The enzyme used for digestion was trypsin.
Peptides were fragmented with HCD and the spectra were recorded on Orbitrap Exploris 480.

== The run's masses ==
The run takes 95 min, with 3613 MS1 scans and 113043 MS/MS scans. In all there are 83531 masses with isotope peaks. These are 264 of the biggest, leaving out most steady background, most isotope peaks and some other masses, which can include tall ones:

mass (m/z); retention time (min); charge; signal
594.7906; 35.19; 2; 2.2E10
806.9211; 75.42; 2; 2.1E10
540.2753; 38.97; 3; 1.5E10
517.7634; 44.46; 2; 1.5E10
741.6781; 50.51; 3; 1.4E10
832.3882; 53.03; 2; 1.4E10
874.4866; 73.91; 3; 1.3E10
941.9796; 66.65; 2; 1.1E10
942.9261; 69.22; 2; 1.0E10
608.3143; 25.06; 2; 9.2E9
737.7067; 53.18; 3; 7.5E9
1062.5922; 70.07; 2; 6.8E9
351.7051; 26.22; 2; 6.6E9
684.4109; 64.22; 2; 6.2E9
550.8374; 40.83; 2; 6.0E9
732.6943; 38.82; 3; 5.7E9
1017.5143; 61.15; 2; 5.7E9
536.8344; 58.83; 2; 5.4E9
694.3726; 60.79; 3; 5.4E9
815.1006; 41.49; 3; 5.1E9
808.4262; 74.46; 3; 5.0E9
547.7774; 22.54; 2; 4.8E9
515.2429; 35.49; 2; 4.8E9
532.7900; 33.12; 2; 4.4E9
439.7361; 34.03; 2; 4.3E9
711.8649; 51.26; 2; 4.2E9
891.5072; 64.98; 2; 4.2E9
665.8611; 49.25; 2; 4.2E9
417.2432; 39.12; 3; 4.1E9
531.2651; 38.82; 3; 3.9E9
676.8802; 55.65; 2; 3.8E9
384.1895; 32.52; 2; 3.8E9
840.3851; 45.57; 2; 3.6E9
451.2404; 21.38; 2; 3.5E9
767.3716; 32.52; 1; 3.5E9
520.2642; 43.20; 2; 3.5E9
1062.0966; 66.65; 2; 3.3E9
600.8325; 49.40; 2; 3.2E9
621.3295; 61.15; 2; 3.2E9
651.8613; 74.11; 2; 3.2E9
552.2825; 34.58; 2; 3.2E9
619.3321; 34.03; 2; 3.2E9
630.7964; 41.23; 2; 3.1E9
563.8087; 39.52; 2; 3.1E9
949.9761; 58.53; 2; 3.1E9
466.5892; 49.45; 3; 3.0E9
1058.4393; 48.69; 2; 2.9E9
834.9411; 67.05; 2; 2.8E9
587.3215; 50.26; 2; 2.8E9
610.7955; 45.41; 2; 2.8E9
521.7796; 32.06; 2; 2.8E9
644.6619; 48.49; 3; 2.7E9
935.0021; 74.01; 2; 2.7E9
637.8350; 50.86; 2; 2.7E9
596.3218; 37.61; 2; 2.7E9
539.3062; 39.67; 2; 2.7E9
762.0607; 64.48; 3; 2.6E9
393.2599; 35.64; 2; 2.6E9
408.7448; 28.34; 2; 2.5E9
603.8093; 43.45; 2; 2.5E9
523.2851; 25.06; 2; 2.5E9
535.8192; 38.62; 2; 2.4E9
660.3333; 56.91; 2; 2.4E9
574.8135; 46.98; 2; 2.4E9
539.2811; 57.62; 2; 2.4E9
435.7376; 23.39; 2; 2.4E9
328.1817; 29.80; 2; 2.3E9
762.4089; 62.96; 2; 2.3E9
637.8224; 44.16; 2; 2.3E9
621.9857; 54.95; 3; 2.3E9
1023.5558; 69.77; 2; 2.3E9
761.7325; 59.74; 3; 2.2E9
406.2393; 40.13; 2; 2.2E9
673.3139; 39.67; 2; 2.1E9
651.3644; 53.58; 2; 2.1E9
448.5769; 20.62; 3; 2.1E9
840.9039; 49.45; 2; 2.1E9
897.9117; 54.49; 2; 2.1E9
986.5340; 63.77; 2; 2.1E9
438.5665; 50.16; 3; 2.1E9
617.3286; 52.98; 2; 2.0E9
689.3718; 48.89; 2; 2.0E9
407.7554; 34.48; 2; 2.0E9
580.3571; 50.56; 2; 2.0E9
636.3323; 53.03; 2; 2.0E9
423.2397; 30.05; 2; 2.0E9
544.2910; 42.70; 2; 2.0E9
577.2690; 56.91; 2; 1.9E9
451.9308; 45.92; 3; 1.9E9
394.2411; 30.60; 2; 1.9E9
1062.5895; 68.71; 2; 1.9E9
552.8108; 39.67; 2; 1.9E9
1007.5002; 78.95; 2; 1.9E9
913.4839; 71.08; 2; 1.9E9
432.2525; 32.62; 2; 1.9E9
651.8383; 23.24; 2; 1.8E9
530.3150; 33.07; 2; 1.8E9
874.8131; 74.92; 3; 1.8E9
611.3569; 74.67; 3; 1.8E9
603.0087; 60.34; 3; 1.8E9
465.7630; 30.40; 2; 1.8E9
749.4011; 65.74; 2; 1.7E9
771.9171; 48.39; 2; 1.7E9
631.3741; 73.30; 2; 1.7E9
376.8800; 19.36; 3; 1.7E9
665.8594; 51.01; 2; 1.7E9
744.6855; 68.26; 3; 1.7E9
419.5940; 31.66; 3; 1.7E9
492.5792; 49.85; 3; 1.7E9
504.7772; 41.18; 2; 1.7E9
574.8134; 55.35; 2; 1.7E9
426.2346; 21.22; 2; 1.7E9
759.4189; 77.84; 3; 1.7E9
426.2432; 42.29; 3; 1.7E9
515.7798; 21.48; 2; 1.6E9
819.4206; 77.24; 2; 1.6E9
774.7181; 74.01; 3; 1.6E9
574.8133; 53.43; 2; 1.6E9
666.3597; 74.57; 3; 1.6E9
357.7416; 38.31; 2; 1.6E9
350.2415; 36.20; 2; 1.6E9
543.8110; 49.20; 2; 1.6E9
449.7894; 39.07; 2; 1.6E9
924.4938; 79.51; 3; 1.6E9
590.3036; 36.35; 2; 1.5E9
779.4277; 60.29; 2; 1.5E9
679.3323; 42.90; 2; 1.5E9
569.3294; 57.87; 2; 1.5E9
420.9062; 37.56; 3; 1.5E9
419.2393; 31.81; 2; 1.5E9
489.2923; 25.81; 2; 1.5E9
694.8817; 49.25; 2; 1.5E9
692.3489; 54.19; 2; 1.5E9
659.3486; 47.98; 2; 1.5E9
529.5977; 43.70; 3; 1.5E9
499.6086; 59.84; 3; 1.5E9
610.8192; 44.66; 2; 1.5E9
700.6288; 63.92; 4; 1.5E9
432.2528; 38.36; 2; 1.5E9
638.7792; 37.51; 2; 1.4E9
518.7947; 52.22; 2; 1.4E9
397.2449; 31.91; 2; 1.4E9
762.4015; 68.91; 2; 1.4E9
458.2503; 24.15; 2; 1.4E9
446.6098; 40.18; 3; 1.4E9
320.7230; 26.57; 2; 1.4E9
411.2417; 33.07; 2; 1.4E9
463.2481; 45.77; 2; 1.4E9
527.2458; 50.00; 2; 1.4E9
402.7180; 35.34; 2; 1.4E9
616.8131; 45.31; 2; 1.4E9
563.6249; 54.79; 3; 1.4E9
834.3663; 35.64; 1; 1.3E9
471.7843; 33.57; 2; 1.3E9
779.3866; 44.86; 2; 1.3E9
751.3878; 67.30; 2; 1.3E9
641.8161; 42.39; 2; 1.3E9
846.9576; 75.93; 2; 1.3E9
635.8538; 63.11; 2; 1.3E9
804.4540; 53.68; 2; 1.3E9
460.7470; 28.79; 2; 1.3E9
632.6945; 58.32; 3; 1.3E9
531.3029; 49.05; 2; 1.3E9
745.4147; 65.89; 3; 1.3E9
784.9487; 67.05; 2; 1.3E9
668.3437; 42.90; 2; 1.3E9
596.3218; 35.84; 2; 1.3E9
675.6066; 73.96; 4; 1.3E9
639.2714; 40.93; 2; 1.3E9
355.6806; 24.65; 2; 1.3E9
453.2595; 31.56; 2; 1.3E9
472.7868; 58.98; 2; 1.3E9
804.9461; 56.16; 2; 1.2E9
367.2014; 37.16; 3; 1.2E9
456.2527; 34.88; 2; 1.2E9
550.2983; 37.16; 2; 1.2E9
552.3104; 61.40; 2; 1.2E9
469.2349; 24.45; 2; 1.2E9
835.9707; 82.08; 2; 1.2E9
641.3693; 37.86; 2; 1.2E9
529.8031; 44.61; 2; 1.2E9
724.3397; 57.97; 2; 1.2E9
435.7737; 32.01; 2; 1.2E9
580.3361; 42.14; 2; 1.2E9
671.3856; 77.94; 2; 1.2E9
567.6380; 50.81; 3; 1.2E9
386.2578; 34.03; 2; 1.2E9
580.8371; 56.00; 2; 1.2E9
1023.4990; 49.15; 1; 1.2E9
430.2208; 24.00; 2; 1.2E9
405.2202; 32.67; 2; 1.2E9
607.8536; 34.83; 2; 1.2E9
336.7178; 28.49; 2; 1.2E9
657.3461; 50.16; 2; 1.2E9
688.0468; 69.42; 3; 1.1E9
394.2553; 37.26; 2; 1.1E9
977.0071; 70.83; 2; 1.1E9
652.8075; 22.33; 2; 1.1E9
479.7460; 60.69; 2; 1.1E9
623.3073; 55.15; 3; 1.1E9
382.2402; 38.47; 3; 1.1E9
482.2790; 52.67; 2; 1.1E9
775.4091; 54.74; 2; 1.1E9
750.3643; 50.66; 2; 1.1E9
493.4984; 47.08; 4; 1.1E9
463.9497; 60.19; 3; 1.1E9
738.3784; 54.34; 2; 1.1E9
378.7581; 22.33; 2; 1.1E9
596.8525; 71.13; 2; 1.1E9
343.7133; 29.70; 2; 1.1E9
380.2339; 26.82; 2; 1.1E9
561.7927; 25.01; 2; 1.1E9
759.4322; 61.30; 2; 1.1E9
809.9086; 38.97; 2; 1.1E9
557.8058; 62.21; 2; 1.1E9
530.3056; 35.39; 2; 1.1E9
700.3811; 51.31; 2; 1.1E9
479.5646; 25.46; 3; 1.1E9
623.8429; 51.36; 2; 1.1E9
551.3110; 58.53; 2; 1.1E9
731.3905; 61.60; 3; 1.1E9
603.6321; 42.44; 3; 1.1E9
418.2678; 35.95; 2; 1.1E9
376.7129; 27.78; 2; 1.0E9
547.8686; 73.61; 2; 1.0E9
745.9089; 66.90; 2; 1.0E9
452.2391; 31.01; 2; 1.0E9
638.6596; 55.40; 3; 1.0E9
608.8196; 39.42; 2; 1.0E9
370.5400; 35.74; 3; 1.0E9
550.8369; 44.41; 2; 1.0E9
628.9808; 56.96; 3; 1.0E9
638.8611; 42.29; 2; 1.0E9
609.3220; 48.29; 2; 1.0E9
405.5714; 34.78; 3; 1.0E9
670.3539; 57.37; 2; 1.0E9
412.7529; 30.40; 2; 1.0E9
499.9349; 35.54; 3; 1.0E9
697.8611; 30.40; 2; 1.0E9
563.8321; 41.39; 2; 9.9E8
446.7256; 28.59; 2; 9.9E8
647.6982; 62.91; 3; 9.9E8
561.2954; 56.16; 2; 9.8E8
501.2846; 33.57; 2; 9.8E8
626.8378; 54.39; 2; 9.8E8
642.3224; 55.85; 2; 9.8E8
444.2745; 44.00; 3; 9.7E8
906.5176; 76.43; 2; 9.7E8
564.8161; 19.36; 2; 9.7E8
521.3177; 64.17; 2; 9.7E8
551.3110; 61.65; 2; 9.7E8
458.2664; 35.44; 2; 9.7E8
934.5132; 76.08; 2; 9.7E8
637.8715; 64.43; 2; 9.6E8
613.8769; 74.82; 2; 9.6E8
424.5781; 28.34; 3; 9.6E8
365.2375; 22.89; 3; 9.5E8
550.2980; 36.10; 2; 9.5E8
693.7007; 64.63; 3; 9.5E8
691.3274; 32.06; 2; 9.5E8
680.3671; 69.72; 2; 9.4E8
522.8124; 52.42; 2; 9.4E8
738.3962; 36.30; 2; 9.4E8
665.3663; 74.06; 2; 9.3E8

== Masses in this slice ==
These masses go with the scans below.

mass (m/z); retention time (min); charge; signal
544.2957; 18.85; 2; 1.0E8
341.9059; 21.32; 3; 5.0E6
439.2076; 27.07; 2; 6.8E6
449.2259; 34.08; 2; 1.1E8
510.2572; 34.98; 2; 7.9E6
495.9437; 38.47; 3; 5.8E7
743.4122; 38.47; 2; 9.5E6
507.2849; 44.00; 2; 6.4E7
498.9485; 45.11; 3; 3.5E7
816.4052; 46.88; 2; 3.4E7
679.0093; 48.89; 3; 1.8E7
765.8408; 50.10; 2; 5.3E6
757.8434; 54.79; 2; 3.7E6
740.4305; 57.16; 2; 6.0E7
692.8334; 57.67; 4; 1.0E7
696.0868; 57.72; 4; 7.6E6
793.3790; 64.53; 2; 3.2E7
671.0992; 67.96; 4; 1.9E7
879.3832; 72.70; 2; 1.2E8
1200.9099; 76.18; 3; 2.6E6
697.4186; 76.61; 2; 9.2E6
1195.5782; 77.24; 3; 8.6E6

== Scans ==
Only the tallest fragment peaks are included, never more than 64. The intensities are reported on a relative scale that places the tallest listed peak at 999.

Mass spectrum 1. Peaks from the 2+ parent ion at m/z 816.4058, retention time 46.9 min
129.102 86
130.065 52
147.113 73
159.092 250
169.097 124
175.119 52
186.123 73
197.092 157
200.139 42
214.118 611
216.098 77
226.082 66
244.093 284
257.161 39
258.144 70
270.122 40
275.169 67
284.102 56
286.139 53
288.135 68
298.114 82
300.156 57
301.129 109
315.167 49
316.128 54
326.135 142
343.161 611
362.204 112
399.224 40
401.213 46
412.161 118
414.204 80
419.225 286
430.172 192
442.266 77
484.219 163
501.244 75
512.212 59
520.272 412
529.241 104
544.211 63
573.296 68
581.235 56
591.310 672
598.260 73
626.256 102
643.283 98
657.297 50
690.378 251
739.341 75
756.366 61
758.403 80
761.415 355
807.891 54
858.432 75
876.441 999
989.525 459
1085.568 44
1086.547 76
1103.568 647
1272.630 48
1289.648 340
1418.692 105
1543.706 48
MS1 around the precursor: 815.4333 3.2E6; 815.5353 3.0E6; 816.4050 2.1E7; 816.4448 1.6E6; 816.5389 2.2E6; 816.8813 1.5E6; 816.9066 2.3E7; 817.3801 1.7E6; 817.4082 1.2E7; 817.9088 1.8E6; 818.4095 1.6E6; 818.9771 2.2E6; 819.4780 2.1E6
Labelled peaks: no assignments
Proposed peptide: none found

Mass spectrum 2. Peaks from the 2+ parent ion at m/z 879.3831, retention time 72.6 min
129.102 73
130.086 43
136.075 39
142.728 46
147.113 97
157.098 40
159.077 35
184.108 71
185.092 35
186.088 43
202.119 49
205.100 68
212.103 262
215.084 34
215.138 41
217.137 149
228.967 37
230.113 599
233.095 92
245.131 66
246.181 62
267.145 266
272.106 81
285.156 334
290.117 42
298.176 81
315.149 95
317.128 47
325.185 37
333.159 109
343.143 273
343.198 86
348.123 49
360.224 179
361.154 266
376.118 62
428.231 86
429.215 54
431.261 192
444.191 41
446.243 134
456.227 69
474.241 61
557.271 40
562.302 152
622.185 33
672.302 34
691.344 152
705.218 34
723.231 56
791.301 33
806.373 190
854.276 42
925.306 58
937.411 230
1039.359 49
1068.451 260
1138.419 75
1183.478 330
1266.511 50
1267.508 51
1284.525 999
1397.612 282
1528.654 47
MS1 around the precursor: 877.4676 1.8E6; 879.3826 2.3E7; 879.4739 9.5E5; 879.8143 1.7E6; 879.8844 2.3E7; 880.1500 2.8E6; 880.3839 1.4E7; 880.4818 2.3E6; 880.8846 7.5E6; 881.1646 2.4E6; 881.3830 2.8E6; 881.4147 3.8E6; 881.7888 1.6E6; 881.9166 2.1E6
Labelled peaks: no assignments
Proposed peptide: unknown

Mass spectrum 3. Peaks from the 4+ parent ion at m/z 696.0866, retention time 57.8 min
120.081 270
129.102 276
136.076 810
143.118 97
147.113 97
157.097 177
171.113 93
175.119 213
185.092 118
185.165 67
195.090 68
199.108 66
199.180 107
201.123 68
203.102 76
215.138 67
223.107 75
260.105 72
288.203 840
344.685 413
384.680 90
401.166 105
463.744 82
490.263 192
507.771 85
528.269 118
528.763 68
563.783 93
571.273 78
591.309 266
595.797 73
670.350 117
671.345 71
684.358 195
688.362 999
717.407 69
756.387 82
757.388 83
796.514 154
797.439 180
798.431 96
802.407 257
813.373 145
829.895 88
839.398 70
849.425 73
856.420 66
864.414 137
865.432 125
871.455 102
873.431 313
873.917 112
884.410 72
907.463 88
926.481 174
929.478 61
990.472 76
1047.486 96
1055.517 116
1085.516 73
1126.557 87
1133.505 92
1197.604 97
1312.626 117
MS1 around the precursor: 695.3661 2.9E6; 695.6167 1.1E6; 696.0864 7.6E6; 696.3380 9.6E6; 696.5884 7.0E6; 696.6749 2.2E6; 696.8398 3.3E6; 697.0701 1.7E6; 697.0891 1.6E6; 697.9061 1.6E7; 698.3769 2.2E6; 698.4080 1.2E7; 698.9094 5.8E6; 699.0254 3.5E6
Labelled peaks: 175.119 is y1; 288.203 is y2; 490.263 is y4; 591.309 is y5; 688.362 is y6; 344.685 is y6 2+; 802.407 is y7; 185.092 is b2; 1312.626 is b12; 756.387 is b14 2+; 829.895 is b15 2+; 990.472 is b18 2+; 1047.486 is b19 2+; 856.420 is y8-NH3; 864.414 is b16-H2O 2+; 157.097 is a2; 171.113 is int PT-CO; 199.108 is int PT; 401.166 is int EEAA; 136.076 is immonium Y
Proposed peptide: SPDEKLIEEAAEKAM[Oxidation]SYANPTSDIR - 99%

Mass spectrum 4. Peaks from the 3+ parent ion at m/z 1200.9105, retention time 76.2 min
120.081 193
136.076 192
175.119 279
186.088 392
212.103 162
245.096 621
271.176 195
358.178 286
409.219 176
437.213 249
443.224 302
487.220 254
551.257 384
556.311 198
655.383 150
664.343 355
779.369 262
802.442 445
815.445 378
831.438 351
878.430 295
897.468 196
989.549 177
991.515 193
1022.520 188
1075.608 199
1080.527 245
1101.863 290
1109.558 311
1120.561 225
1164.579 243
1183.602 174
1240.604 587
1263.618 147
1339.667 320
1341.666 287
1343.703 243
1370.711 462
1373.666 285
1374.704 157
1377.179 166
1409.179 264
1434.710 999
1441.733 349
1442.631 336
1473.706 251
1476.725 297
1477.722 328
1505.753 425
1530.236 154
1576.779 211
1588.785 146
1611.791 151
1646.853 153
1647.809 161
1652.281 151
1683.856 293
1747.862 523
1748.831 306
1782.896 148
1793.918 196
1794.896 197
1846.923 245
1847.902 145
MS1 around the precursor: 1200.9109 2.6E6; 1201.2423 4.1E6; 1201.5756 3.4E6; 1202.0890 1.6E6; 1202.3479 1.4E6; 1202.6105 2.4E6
Labelled peaks: 175.119 is y1; 802.442 is y8; 1022.520 is y10; 1109.558 is y11; 1240.604 is y12; 1339.667 is y13; 1476.725 is y14; 1646.853 is y16; 1793.918 is y17; 186.088 is b3; 120.081 is immonium F; 136.076 is immonium Y; 1477.722 is y14 isotope
Proposed peptide: GGALPMIEAGVM[Oxidation]EGVDYVFGLHVMSGYPSGTLATR as its M+2 isotope - 65%; else GGALPM[Oxidation]IEAGVMEGVDYVFGLHVMSGYPSGTLATR as its M+2 isotope - 20%
The fragments leave the site open.

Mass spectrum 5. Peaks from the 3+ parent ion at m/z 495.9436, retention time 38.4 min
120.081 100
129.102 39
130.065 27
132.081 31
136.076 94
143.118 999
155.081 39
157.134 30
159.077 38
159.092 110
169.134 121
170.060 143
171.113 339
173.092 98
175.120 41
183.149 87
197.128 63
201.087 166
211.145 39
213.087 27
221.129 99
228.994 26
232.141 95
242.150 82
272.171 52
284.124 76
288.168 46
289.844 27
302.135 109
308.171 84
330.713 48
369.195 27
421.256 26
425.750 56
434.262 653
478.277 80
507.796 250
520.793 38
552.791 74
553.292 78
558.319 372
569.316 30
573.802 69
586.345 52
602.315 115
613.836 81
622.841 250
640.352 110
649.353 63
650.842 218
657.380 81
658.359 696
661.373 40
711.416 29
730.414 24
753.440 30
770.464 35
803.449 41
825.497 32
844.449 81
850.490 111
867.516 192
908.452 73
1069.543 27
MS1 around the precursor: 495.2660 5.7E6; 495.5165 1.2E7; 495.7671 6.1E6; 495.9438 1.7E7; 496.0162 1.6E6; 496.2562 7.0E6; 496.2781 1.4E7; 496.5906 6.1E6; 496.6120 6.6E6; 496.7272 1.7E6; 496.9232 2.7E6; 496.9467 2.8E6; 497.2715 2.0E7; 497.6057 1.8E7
Labelled peaks: 175.120 is y1; 272.171 is y2; 586.345 is y5; 657.380 is y6; 770.464 is y7; 867.516 is y8; 434.262 is y8 2+; 507.796 is y9 2+; 558.319 is y10 2+; 622.841 is y11 2+; 658.359 is y12 2+; 171.113 is b2; 242.150 is b3; 569.316 is y5-NH3; 640.352 is y6-NH3; 753.440 is y7-NH3; 850.490 is y8-NH3; 425.750 is y8-NH3 2+; 613.836 is y11-H2O 2+; 649.353 is y12-H2O 2+; 143.118 is a2; 159.077 is int GT; 173.092 is int AE-CO; 183.149 is int PI-CO; 201.087 is int AE; 211.145 is int PI; 284.124 is int AET-H2O; 302.135 is int AET; 120.081 is immonium F
Proposed peptide: GIAETFPIAGTRPR - 99%

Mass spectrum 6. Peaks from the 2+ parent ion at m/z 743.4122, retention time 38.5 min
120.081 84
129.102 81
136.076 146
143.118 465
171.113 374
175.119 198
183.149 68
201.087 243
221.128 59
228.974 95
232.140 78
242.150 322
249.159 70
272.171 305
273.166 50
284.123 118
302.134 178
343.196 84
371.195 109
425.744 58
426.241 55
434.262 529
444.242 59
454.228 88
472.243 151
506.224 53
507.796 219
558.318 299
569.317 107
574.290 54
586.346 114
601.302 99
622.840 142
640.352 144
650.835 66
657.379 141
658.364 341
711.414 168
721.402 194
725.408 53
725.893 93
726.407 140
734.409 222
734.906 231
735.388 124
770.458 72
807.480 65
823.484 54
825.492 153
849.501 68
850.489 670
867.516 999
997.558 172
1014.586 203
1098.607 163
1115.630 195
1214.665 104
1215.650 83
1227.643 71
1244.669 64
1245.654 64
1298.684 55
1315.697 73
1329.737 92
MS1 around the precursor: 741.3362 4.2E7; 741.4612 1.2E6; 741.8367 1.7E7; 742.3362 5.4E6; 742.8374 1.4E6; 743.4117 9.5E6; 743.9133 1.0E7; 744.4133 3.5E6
The same neutral mass as scan 5, in a different charge state and at about the same time. Shared peaks include that scan's y6, y7, y8, y8 2+, y9 2+, y10 2+, y11 2+ and y12 2+.
Labelled peaks: 175.119 is y1; 272.171 is y2; 586.346 is y5; 657.379 is y6; 770.458 is y7; 867.516 is y8; 434.262 is y8 2+; 1014.586 is y9; 507.796 is y9 2+; 1115.630 is y10; 558.318 is y10 2+; 1244.669 is y11; 622.840 is y11 2+; 1315.697 is y12; 658.364 is y12 2+; 171.113 is b2; 242.150 is b3; 371.195 is b4; 472.243 is b5; 1214.665 is b12; 569.317 is y5-NH3; 640.352 is y6-NH3; 849.501 is y8-H2O; 850.489 is y8-NH3; 425.744 is y8-NH3 2+; 997.558 is y9-NH3; 1098.607 is y10-NH3; 1227.643 is y11-NH3; 1298.684 is y12-NH3; 454.228 is b5-H2O; 601.302 is b6-H2O; 143.118 is a2; 343.196 is a4; 444.242 is a5; 734.409 is precursor-H2O 2+; 734.906 is precursor-NH3 2+; 201.087 is int AE; 284.123 is int AET-H2O; 302.134 is int AET; 120.081 is immonium F
Proposed peptide: GIAETFPIAGTRPR - 99%

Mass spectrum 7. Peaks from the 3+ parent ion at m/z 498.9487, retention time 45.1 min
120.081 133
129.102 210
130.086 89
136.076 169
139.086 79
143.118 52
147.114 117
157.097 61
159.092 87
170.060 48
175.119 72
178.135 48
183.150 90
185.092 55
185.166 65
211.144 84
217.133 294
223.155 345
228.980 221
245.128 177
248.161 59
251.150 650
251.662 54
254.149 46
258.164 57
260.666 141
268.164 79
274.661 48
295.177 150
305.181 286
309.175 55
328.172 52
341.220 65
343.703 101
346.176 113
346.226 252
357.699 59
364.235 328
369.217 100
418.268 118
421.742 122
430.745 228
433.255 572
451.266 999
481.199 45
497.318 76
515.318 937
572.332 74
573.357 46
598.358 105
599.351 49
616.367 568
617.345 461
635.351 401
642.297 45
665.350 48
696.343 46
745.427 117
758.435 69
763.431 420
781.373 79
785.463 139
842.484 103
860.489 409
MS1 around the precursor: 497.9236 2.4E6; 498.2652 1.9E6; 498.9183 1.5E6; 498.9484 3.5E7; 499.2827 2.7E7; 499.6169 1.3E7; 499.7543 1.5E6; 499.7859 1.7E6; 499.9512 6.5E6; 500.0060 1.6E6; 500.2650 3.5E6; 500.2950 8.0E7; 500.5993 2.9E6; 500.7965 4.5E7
Labelled peaks: 147.114 is y1; 248.161 is y2; 341.220 is b3; 598.358 is b5; 745.427 is b6; 842.484 is b7; 421.742 is b7 2+; 129.102 is y1-H2O; 130.086 is y1-NH3; 635.351 is y5-H2O; 120.081 is immonium F; 136.076 is immonium Y
Proposed peptide: QLVTRFPYEITK - 35%; else none of these - 65%

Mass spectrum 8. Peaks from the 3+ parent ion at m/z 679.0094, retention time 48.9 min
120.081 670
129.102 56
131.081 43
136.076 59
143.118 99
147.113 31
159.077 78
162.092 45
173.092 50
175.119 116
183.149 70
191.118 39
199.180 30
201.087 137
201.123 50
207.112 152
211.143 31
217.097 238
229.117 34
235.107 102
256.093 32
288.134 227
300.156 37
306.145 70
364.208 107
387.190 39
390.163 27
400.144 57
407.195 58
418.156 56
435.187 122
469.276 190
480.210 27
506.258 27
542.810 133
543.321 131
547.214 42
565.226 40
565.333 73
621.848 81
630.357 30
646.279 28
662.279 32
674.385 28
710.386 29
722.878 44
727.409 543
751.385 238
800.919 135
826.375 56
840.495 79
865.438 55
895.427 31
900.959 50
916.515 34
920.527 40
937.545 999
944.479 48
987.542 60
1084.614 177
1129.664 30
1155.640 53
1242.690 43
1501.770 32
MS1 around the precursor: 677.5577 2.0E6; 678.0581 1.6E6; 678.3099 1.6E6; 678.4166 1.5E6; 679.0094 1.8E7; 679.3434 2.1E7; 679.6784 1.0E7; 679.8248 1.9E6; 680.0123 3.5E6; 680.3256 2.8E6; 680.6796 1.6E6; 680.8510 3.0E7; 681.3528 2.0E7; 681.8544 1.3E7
Labelled peaks: 175.119 is y1; 543.321 is y4; 630.357 is y5; 727.409 is y6; 364.208 is y6 2+; 840.495 is y7; 937.545 is y8; 469.276 is y8 2+; 1084.614 is y9; 542.810 is y9 2+; 1242.690 is y11; 621.848 is y11 2+; 722.878 is y13 2+; 1501.770 is y14; 751.385 is y14 2+; 800.919 is y15 2+; 865.438 is y16 2+; 900.959 is y17 2+; 944.479 is y18 2+; 235.107 is b2; 306.145 is b3; 435.187 is b4; 710.386 is y6-NH3; 920.527 is y8-NH3; 217.097 is b2-H2O; 288.134 is b3-H2O; 207.112 is a2; 407.195 is a4; 131.081 is int SA-CO; 159.077 is int SA; 173.092 is int AE-CO; 183.149 is int PL-CO; 201.087 is int AE; 201.123 is int EV-CO; 211.143 is int PL; 229.117 is int EV; 300.156 is int AEV; 387.190 is int SAEV; 120.081 is immonium F
Proposed peptide: FSAEVGSDSAFPLPSPK[Methyl]ER - 65%; else FSAEVGSDSAFPLPSPKE[Methyl]R - 20%
The fragments leave the site open.

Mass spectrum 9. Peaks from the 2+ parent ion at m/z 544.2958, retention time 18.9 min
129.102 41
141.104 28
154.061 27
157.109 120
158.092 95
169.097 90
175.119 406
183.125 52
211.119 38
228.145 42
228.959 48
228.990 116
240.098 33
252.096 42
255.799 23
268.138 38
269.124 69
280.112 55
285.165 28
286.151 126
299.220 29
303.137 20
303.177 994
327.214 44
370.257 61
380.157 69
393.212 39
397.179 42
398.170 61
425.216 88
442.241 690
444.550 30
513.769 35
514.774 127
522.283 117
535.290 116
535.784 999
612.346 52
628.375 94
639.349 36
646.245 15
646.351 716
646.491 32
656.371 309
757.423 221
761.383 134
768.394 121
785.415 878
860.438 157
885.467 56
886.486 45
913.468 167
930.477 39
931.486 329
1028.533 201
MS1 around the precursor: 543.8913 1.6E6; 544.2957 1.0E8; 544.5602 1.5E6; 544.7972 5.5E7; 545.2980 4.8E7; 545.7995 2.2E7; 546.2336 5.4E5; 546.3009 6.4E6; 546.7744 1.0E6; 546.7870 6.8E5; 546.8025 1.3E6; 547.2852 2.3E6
Labelled peaks: 175.119 is y1; 303.177 is y2; 646.351 is y5; 761.383 is y6; 931.486 is y8; 228.145 is b2; 327.214 is b3; 442.241 is b4; 656.371 is b6; 785.415 is b7; 393.212 is b7 2+; 913.468 is b8; 157.109 is y1-H2O; 158.092 is y1-NH3; 285.165 is y2-H2O; 286.151 is y2-NH3; 211.119 is b2-NH3; 425.216 is b4-NH3; 639.349 is b6-NH3; 768.394 is b7-NH3; 299.220 is a3; 628.375 is a6; 757.423 is a7; 535.290 is precursor-H2O 2+; 535.784 is precursor-NH3 2+
Proposed peptide: RAVDTLEQR - 99%

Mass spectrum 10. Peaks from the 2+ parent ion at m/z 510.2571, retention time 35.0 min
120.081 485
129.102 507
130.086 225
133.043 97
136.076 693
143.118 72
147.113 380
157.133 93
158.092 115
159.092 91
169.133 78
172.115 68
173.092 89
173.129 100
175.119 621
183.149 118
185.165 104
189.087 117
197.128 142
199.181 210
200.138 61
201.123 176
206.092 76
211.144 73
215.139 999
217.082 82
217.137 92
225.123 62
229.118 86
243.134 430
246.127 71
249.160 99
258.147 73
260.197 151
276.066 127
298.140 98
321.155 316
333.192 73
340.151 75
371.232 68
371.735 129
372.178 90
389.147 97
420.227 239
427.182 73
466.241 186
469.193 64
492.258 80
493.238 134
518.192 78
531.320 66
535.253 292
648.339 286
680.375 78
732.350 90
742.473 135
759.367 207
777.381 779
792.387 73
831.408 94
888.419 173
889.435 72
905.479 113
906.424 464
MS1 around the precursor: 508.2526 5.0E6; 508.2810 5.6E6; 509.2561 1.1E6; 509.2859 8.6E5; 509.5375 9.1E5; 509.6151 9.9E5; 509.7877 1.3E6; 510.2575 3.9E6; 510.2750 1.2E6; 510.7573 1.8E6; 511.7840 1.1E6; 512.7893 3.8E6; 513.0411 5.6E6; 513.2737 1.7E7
Labelled peaks: 147.113 is y1; 260.197 is y2; 420.227 is y3; 535.253 is y4; 648.339 is y5; 777.381 is y6; 906.424 is y7; 243.134 is b2; 372.178 is b3; 129.102 is y1-H2O; 130.086 is y1-NH3; 759.367 is y6-H2O; 888.419 is y7-H2O; 225.123 is b2-H2O; 215.139 is a2; 201.123 is int LD-CO; 229.118 is int LD; 276.066 is int DC[Carbamidomethyl]; 389.147 is int LDC[Carbamidomethyl]; 518.192 is int ELDC[Carbamidomethyl]; 133.043 is immonium C(cam)
Proposed peptide: LEELDC[Carbamidomethyl]IK - 99%

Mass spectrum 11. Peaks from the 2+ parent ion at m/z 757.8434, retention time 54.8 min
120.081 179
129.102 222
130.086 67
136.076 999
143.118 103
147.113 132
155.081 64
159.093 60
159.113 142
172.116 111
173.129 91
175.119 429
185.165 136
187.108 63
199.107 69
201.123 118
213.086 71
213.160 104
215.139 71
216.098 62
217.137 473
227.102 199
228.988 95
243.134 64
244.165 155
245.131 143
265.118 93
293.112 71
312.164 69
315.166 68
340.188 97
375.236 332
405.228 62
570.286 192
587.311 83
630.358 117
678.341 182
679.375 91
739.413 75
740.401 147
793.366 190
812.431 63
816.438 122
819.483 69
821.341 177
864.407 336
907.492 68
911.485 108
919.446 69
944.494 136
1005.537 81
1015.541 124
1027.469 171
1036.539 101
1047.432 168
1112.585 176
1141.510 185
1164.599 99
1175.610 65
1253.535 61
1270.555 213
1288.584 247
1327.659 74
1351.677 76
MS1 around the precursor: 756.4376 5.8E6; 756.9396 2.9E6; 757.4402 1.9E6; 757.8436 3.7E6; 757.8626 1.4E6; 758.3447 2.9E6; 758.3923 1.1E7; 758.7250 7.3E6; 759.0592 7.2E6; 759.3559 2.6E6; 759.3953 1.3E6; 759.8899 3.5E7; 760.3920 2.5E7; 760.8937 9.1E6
Labelled peaks: 175.119 is y1; 405.228 is y3; 678.341 is y5; 793.366 is y6; 864.407 is y7; 1027.469 is y8; 1141.510 is y9; 1270.555 is y10; 245.131 is b2; 1253.535 is y10-NH3; 217.137 is a2; 136.076 is immonium Y
Proposed peptide: MLENYADC[Carbamidomethyl]IVMR - 99%

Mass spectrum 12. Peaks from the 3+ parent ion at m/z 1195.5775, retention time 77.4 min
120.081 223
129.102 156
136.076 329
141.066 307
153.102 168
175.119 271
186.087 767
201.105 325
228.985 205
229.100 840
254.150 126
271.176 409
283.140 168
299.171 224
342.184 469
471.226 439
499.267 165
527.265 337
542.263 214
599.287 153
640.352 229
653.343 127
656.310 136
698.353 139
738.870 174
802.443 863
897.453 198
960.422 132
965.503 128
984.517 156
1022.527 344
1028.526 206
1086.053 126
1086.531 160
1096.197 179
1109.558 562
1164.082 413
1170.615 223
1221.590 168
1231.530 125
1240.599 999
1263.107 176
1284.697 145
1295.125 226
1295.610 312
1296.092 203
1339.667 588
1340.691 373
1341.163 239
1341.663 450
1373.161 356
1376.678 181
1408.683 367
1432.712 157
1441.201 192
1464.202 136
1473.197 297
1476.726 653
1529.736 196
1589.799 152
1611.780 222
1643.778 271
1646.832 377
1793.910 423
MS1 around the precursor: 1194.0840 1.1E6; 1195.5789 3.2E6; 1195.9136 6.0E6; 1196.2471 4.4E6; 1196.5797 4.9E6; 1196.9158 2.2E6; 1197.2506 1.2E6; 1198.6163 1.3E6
Labelled peaks: 175.119 is y1; 802.443 is y8; 965.503 is y9; 1022.527 is y10; 1109.558 is y11; 1240.599 is y12; 1339.667 is y13; 1476.726 is y14; 738.870 is y14 2+; 1589.799 is y15; 1646.832 is y16; 1793.910 is y17; 1028.526 is y19 2+; 1164.082 is y22 2+; 186.087 is b3; 299.171 is b4; 527.265 is b6; 640.352 is b7; 897.453 is b10; 1295.610 is b14-H2O; 271.176 is a4; 499.267 is a6; 201.105 is int PM-CO; 229.100 is int PM; 342.184 is int LPM; 471.226 is int PMIE; 542.263 is int PMIEA; 599.287 is int PMIEAG; 120.081 is immonium F; 136.076 is immonium Y
Proposed peptide: GGALPMIEAGVMEGVDYVFGLHVMSGYPSGTLATR as its M+2 isotope - 90%

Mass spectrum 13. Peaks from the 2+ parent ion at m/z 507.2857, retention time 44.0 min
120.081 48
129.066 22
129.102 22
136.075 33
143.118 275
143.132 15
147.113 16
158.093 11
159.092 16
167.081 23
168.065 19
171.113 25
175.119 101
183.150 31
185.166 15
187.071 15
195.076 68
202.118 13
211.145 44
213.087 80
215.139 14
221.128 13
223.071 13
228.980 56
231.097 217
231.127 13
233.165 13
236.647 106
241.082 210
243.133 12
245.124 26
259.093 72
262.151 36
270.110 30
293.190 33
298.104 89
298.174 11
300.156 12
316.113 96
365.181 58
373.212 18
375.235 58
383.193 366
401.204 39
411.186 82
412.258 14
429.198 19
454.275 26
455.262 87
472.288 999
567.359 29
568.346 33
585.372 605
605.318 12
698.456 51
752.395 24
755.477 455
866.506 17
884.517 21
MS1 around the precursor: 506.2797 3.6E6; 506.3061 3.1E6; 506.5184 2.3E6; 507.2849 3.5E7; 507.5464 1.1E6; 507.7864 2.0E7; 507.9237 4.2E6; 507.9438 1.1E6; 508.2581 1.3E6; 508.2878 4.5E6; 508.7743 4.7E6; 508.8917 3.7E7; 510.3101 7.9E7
Labelled peaks: 175.119 is y1; 262.151 is y2; 375.235 is y3; 472.288 is y4; 236.647 is y4 2+; 585.372 is y5; 293.190 is y5 2+; 698.456 is y6; 755.477 is y7; 884.517 is y8; 259.093 is b2; 316.113 is b3; 429.198 is b4; 158.093 is y1-NH3; 245.124 is y2-NH3; 454.275 is y4-H2O; 455.262 is y4-NH3; 567.359 is y5-H2O; 568.346 is y5-NH3; 866.506 is y8-H2O; 241.082 is b2-H2O; 298.104 is b3-H2O; 411.186 is b4-H2O; 231.097 is a2; 401.204 is a4; 143.118 is int GI-CO; 171.113 is int GI; 183.150 is int LP-CO; 187.071 is int EG; 211.145 is int LP; 298.174 is int PLS; 300.156 is int EGI
Proposed peptide: EEGILPLSR - 99%

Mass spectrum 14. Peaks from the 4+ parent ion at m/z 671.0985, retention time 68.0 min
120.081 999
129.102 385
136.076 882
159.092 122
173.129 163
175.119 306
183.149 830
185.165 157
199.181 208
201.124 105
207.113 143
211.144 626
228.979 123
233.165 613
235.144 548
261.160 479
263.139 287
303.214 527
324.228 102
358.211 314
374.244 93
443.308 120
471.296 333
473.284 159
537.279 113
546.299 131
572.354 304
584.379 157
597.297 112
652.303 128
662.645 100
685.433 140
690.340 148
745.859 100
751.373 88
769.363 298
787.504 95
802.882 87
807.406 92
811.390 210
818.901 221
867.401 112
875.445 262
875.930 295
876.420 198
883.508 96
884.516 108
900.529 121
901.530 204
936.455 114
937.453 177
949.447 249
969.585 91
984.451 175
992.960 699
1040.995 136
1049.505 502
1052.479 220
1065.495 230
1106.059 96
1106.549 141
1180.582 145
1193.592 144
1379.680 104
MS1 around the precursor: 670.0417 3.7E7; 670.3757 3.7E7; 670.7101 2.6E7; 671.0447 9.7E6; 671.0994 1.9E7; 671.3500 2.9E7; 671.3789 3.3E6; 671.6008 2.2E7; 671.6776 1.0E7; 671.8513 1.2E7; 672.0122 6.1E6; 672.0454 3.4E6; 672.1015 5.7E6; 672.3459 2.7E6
Labelled peaks: 546.299 is y4; 807.406 is y6; 936.455 is y7; 1065.495 is y8; 1193.592 is y9; 597.297 is y9 2+; 1379.680 is y10; 690.340 is y10 2+; 811.390 is y12 2+; 949.447 is y14 2+; 992.960 is y15 2+; 1049.505 is y16 2+; 1106.059 is y17 2+; 211.144 is b2; 324.228 is b3; 471.296 is b4; 584.379 is b5; 129.102 is y1-H2O; 745.859 is y11-NH3 2+; 802.882 is y12-NH3 2+; 867.401 is y13-NH3 2+; 984.451 is y15-NH3 2+; 1040.995 is y16-NH3 2+; 183.149 is a2; 443.308 is a4; 173.129 is int IS-CO; 201.124 is int IS; 233.165 is int IF-CO; 261.160 is int IF; 374.244 is int IFI; 120.081 is immonium F; 159.092 is immonium W
Proposed peptide: LPIFIISFENQWKEENFQDK[Formyl]K - 80%; else none of these - 20%

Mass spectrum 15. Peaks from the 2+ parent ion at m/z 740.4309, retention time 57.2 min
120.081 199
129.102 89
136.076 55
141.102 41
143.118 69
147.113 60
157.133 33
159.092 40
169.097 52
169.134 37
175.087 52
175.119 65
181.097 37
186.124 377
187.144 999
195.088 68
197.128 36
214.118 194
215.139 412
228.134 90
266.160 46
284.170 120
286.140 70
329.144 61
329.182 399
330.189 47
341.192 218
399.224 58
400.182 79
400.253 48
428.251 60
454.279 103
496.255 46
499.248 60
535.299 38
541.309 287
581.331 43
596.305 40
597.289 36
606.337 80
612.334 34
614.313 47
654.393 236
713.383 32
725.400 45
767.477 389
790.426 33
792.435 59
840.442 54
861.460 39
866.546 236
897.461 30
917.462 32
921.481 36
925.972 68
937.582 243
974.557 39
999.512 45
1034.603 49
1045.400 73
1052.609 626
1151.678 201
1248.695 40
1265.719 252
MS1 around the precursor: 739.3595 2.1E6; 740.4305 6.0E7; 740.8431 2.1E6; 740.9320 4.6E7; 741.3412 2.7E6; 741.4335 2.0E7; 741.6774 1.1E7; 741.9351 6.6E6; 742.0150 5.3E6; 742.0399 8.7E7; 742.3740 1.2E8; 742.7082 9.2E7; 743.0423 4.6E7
Labelled peaks: 147.113 is y1; 284.170 is y2; 341.192 is y3; 454.279 is y4; 541.309 is y5; 654.393 is y6; 767.477 is y7; 866.546 is y8; 937.582 is y9; 1052.609 is y10; 1151.678 is y11; 1265.719 is y12; 215.139 is b2; 329.182 is b3; 428.251 is b4; 614.313 is b6; 713.383 is b7; 129.102 is y1-H2O; 266.160 is y2-H2O; 1034.603 is y10-H2O; 1248.695 is y12-NH3; 197.128 is b2-H2O; 596.305 is b6-H2O; 597.289 is b6-NH3; 187.144 is a2; 400.253 is a4; 186.124 is int NV-CO; 195.088 is int GH; 214.118 is int NV; 228.134 is int LN; 286.140 is int VDA; 329.144 is int NVD; 399.224 is int DAVI; 400.182 is int NVDA
Proposed peptide: TLNVDAVIISIGHK - 99%

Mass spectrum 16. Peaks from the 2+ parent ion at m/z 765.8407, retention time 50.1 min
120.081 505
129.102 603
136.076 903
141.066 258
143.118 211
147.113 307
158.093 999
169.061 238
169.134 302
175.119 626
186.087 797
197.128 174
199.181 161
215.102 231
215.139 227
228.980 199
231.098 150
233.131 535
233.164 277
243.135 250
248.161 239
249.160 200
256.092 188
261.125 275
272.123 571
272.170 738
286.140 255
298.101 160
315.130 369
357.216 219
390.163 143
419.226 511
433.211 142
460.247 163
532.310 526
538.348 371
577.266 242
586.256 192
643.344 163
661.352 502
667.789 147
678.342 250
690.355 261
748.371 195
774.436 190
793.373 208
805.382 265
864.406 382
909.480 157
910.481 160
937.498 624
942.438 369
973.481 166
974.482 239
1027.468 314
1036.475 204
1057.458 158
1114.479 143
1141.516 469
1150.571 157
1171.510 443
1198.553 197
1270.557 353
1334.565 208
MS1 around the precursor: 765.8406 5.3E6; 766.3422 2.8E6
Relative to scan 11, this peptide measures about 15.99 Da heavier. The peaks in common include scan 11's y1, y5, y6, y7, y8, y9 and y10. Moved by the same mass: scan 11's b2 to 261.125.
Labelled peaks: 175.119 is y1; 678.342 is y5; 793.373 is y6; 864.406 is y7; 1027.468 is y8; 1141.516 is y9; 1270.557 is y10; 261.125 is b2; 158.093 is y1-NH3; 197.128 is b2-CH4SO; 233.131 is a2; 136.076 is immonium Y
Proposed peptide: M[Oxidation]LENYADC[Carbamidomethyl]IVMR - 99%

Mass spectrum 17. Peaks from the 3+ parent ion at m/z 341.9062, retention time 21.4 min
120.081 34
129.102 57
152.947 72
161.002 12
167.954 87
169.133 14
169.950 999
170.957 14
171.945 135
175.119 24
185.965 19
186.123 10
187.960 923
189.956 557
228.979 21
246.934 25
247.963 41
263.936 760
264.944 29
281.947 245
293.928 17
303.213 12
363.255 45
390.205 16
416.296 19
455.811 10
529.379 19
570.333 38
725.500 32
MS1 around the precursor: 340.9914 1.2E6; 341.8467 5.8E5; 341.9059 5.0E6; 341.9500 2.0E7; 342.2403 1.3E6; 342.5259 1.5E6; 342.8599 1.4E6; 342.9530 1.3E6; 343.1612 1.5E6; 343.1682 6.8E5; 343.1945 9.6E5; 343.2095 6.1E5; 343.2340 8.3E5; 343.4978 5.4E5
Labelled peaks: 175.119 is y1; 303.213 is y2; 416.296 is y3; 529.379 is y4; 725.500 is y6; 363.255 is y6 2+; 455.811 is y8 2+
Proposed peptide: LGKPVLLKR - 90%

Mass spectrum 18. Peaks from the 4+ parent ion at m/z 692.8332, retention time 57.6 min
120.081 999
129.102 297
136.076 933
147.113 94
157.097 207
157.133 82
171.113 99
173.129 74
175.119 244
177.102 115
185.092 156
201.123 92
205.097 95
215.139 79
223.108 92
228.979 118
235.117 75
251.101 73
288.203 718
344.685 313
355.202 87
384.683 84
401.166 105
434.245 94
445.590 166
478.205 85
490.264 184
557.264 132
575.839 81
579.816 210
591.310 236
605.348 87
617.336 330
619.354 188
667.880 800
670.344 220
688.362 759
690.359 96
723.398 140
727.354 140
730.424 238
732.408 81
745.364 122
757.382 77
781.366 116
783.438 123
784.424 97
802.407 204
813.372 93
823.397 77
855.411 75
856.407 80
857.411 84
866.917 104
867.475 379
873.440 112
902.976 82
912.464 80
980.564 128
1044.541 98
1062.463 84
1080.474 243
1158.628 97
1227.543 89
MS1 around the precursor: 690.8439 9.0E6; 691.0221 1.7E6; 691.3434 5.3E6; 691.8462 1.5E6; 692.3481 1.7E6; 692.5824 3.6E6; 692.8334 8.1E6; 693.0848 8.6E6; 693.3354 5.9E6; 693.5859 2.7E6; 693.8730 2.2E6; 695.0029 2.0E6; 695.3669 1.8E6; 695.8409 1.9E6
Labelled peaks: 175.119 is y1; 288.203 is y2; 490.264 is y4; 591.310 is y5; 688.362 is y6; 344.685 is y6 2+; 802.407 is y7; 873.440 is y8; 727.354 is y13 2+; 185.092 is b2; 557.264 is b5; 670.344 is b6; 912.464 is b8; 856.407 is y8-NH3; 157.097 is a2; 401.166 is int EEAA; 136.076 is immonium Y; 857.411 is y8-NH3 isotope
Proposed peptide: SPDEKLIEEAAEKAMSYANPTSDIR as its M+3 isotope - 90%

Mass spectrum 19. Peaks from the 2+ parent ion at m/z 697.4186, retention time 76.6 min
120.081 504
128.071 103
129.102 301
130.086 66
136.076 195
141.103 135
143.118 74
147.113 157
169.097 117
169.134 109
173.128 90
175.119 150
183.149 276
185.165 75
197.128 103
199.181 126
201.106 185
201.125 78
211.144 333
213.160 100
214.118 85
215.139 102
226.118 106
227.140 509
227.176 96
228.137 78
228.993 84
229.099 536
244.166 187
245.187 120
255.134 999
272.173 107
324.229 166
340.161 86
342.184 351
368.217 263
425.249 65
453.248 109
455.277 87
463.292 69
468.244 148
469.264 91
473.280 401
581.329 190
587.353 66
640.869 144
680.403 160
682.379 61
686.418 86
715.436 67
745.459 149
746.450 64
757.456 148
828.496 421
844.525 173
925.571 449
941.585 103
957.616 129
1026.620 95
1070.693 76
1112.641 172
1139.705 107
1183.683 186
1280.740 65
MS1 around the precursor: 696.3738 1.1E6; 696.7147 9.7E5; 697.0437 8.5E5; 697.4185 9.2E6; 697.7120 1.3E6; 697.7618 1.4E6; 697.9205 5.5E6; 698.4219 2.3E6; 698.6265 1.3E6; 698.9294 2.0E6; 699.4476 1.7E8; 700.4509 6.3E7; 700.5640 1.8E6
Labelled peaks: 175.119 is y1; 587.353 is y5; 686.418 is y6; 757.456 is y7; 828.496 is y8; 941.585 is y9; 1112.641 is y11; 1183.683 is y12; 1280.740 is y13; 640.869 is y13 2+; 211.144 is b2; 453.248 is b5; 183.149 is a2; 425.249 is a5; 226.118 is int PAG; 340.161 is int PAGN
Proposed peptide: IPAGNIAAVLGLER - 90%

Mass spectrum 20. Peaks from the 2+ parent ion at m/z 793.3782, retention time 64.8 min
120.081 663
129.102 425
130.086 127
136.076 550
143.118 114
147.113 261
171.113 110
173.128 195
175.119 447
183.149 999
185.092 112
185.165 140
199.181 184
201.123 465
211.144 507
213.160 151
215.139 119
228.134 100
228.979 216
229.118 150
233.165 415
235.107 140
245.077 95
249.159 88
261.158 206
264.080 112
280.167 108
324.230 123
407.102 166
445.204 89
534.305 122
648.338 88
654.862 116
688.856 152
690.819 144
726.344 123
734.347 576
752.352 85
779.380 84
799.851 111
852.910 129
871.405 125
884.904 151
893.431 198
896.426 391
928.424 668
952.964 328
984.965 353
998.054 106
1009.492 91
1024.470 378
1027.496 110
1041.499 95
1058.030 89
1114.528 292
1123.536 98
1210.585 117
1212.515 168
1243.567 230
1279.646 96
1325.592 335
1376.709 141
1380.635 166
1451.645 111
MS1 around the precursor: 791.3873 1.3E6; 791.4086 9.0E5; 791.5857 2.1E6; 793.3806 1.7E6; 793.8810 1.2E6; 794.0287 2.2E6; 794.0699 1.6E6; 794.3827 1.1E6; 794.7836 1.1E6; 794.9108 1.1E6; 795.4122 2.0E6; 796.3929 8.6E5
Labelled peaks: no assignments
Proposed peptide: none found

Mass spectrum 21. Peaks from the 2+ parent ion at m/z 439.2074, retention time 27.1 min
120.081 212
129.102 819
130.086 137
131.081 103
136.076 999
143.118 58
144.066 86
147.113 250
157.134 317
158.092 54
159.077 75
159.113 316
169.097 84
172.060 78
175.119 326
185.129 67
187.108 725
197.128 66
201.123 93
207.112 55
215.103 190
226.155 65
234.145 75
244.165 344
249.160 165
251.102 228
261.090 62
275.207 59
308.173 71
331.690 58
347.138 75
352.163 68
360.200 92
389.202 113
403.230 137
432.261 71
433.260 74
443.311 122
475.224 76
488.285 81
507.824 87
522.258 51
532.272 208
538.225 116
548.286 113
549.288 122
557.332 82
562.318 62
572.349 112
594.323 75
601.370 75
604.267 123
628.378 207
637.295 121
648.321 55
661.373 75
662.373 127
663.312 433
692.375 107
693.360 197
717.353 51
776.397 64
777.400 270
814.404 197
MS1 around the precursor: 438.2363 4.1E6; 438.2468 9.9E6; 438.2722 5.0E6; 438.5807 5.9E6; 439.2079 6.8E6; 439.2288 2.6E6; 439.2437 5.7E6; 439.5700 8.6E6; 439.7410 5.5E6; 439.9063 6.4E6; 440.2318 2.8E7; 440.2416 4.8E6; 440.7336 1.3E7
Labelled peaks: 175.119 is y1; 403.230 is y3; 532.272 is y4; 663.312 is y5; 215.103 is b2; 158.092 is y1-NH3; 187.108 is a2
Proposed peptide: DVMEVER - 65%; else none of these - 35%

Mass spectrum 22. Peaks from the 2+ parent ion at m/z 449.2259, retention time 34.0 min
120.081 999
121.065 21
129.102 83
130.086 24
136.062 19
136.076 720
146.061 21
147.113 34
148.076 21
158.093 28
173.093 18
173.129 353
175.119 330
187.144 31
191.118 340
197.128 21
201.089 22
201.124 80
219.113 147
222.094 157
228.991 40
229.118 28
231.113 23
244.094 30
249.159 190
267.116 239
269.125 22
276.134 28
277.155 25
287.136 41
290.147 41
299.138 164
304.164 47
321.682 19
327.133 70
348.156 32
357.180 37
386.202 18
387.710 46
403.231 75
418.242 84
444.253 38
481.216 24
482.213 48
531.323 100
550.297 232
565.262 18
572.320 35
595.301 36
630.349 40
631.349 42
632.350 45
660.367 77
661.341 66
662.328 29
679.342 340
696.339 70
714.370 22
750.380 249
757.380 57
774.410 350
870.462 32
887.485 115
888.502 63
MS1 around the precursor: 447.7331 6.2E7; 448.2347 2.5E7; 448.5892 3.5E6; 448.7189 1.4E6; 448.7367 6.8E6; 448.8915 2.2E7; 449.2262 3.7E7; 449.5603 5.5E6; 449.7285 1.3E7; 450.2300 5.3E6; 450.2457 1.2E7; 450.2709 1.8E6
Labelled peaks: 175.119 is y1; 304.164 is y2; 403.231 is y3; 550.297 is y4; 679.342 is y5; 750.380 is y6; 219.113 is b2; 348.156 is b3; 158.093 is y1-NH3; 287.136 is y2-NH3; 386.202 is y3-NH3; 191.118 is a2; 173.093 is int AE-CO; 201.089 is int AE; 201.124 is int VE-CO; 229.118 is int VE; 120.081 is immonium F
Proposed peptide: FAEFVER - 99%

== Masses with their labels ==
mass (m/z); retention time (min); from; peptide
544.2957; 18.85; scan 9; RAVDTLEQR
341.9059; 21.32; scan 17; LGKPVLLKR
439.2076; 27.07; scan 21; DVMEVER (uncertain)
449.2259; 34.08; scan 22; FAEFVER
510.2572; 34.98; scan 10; LEELDC[Carbamidomethyl]IK
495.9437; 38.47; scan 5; GIAETFPIAGTRPR
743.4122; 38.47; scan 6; GIAETFPIAGTRPR
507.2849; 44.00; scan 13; EEGILPLSR
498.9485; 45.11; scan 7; QLVTRFPYEITK (only a guess)
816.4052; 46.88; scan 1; unassigned
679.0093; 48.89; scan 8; FSAEVGSDSAFPLPSPK[Methyl]ER (site uncertain)
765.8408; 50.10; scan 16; M[Oxidation]LENYADC[Carbamidomethyl]IVMR
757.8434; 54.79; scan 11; MLENYADC[Carbamidomethyl]IVMR
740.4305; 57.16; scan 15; TLNVDAVIISIGHK
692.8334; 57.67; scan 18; SPDEKLIEEAAEKAMSYANPTSDIR as its M+3 isotope
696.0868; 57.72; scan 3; SPDEKLIEEAAEKAM[Oxidation]SYANPTSDIR
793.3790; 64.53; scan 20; unassigned
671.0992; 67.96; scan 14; LPIFIISFENQWKEENFQDK[Formyl]K (uncertain)
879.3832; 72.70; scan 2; unassigned
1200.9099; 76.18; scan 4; GGALPMIEAGVM[Oxidation]EGVDYVFGLHVMSGYPSGTLATR as its M+2 isotope (site uncertain)
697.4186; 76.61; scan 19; IPAGNIAAVLGLER
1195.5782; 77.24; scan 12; GGALPMIEAGVMEGVDYVFGLHVMSGYPSGTLATR as its M+2 isotope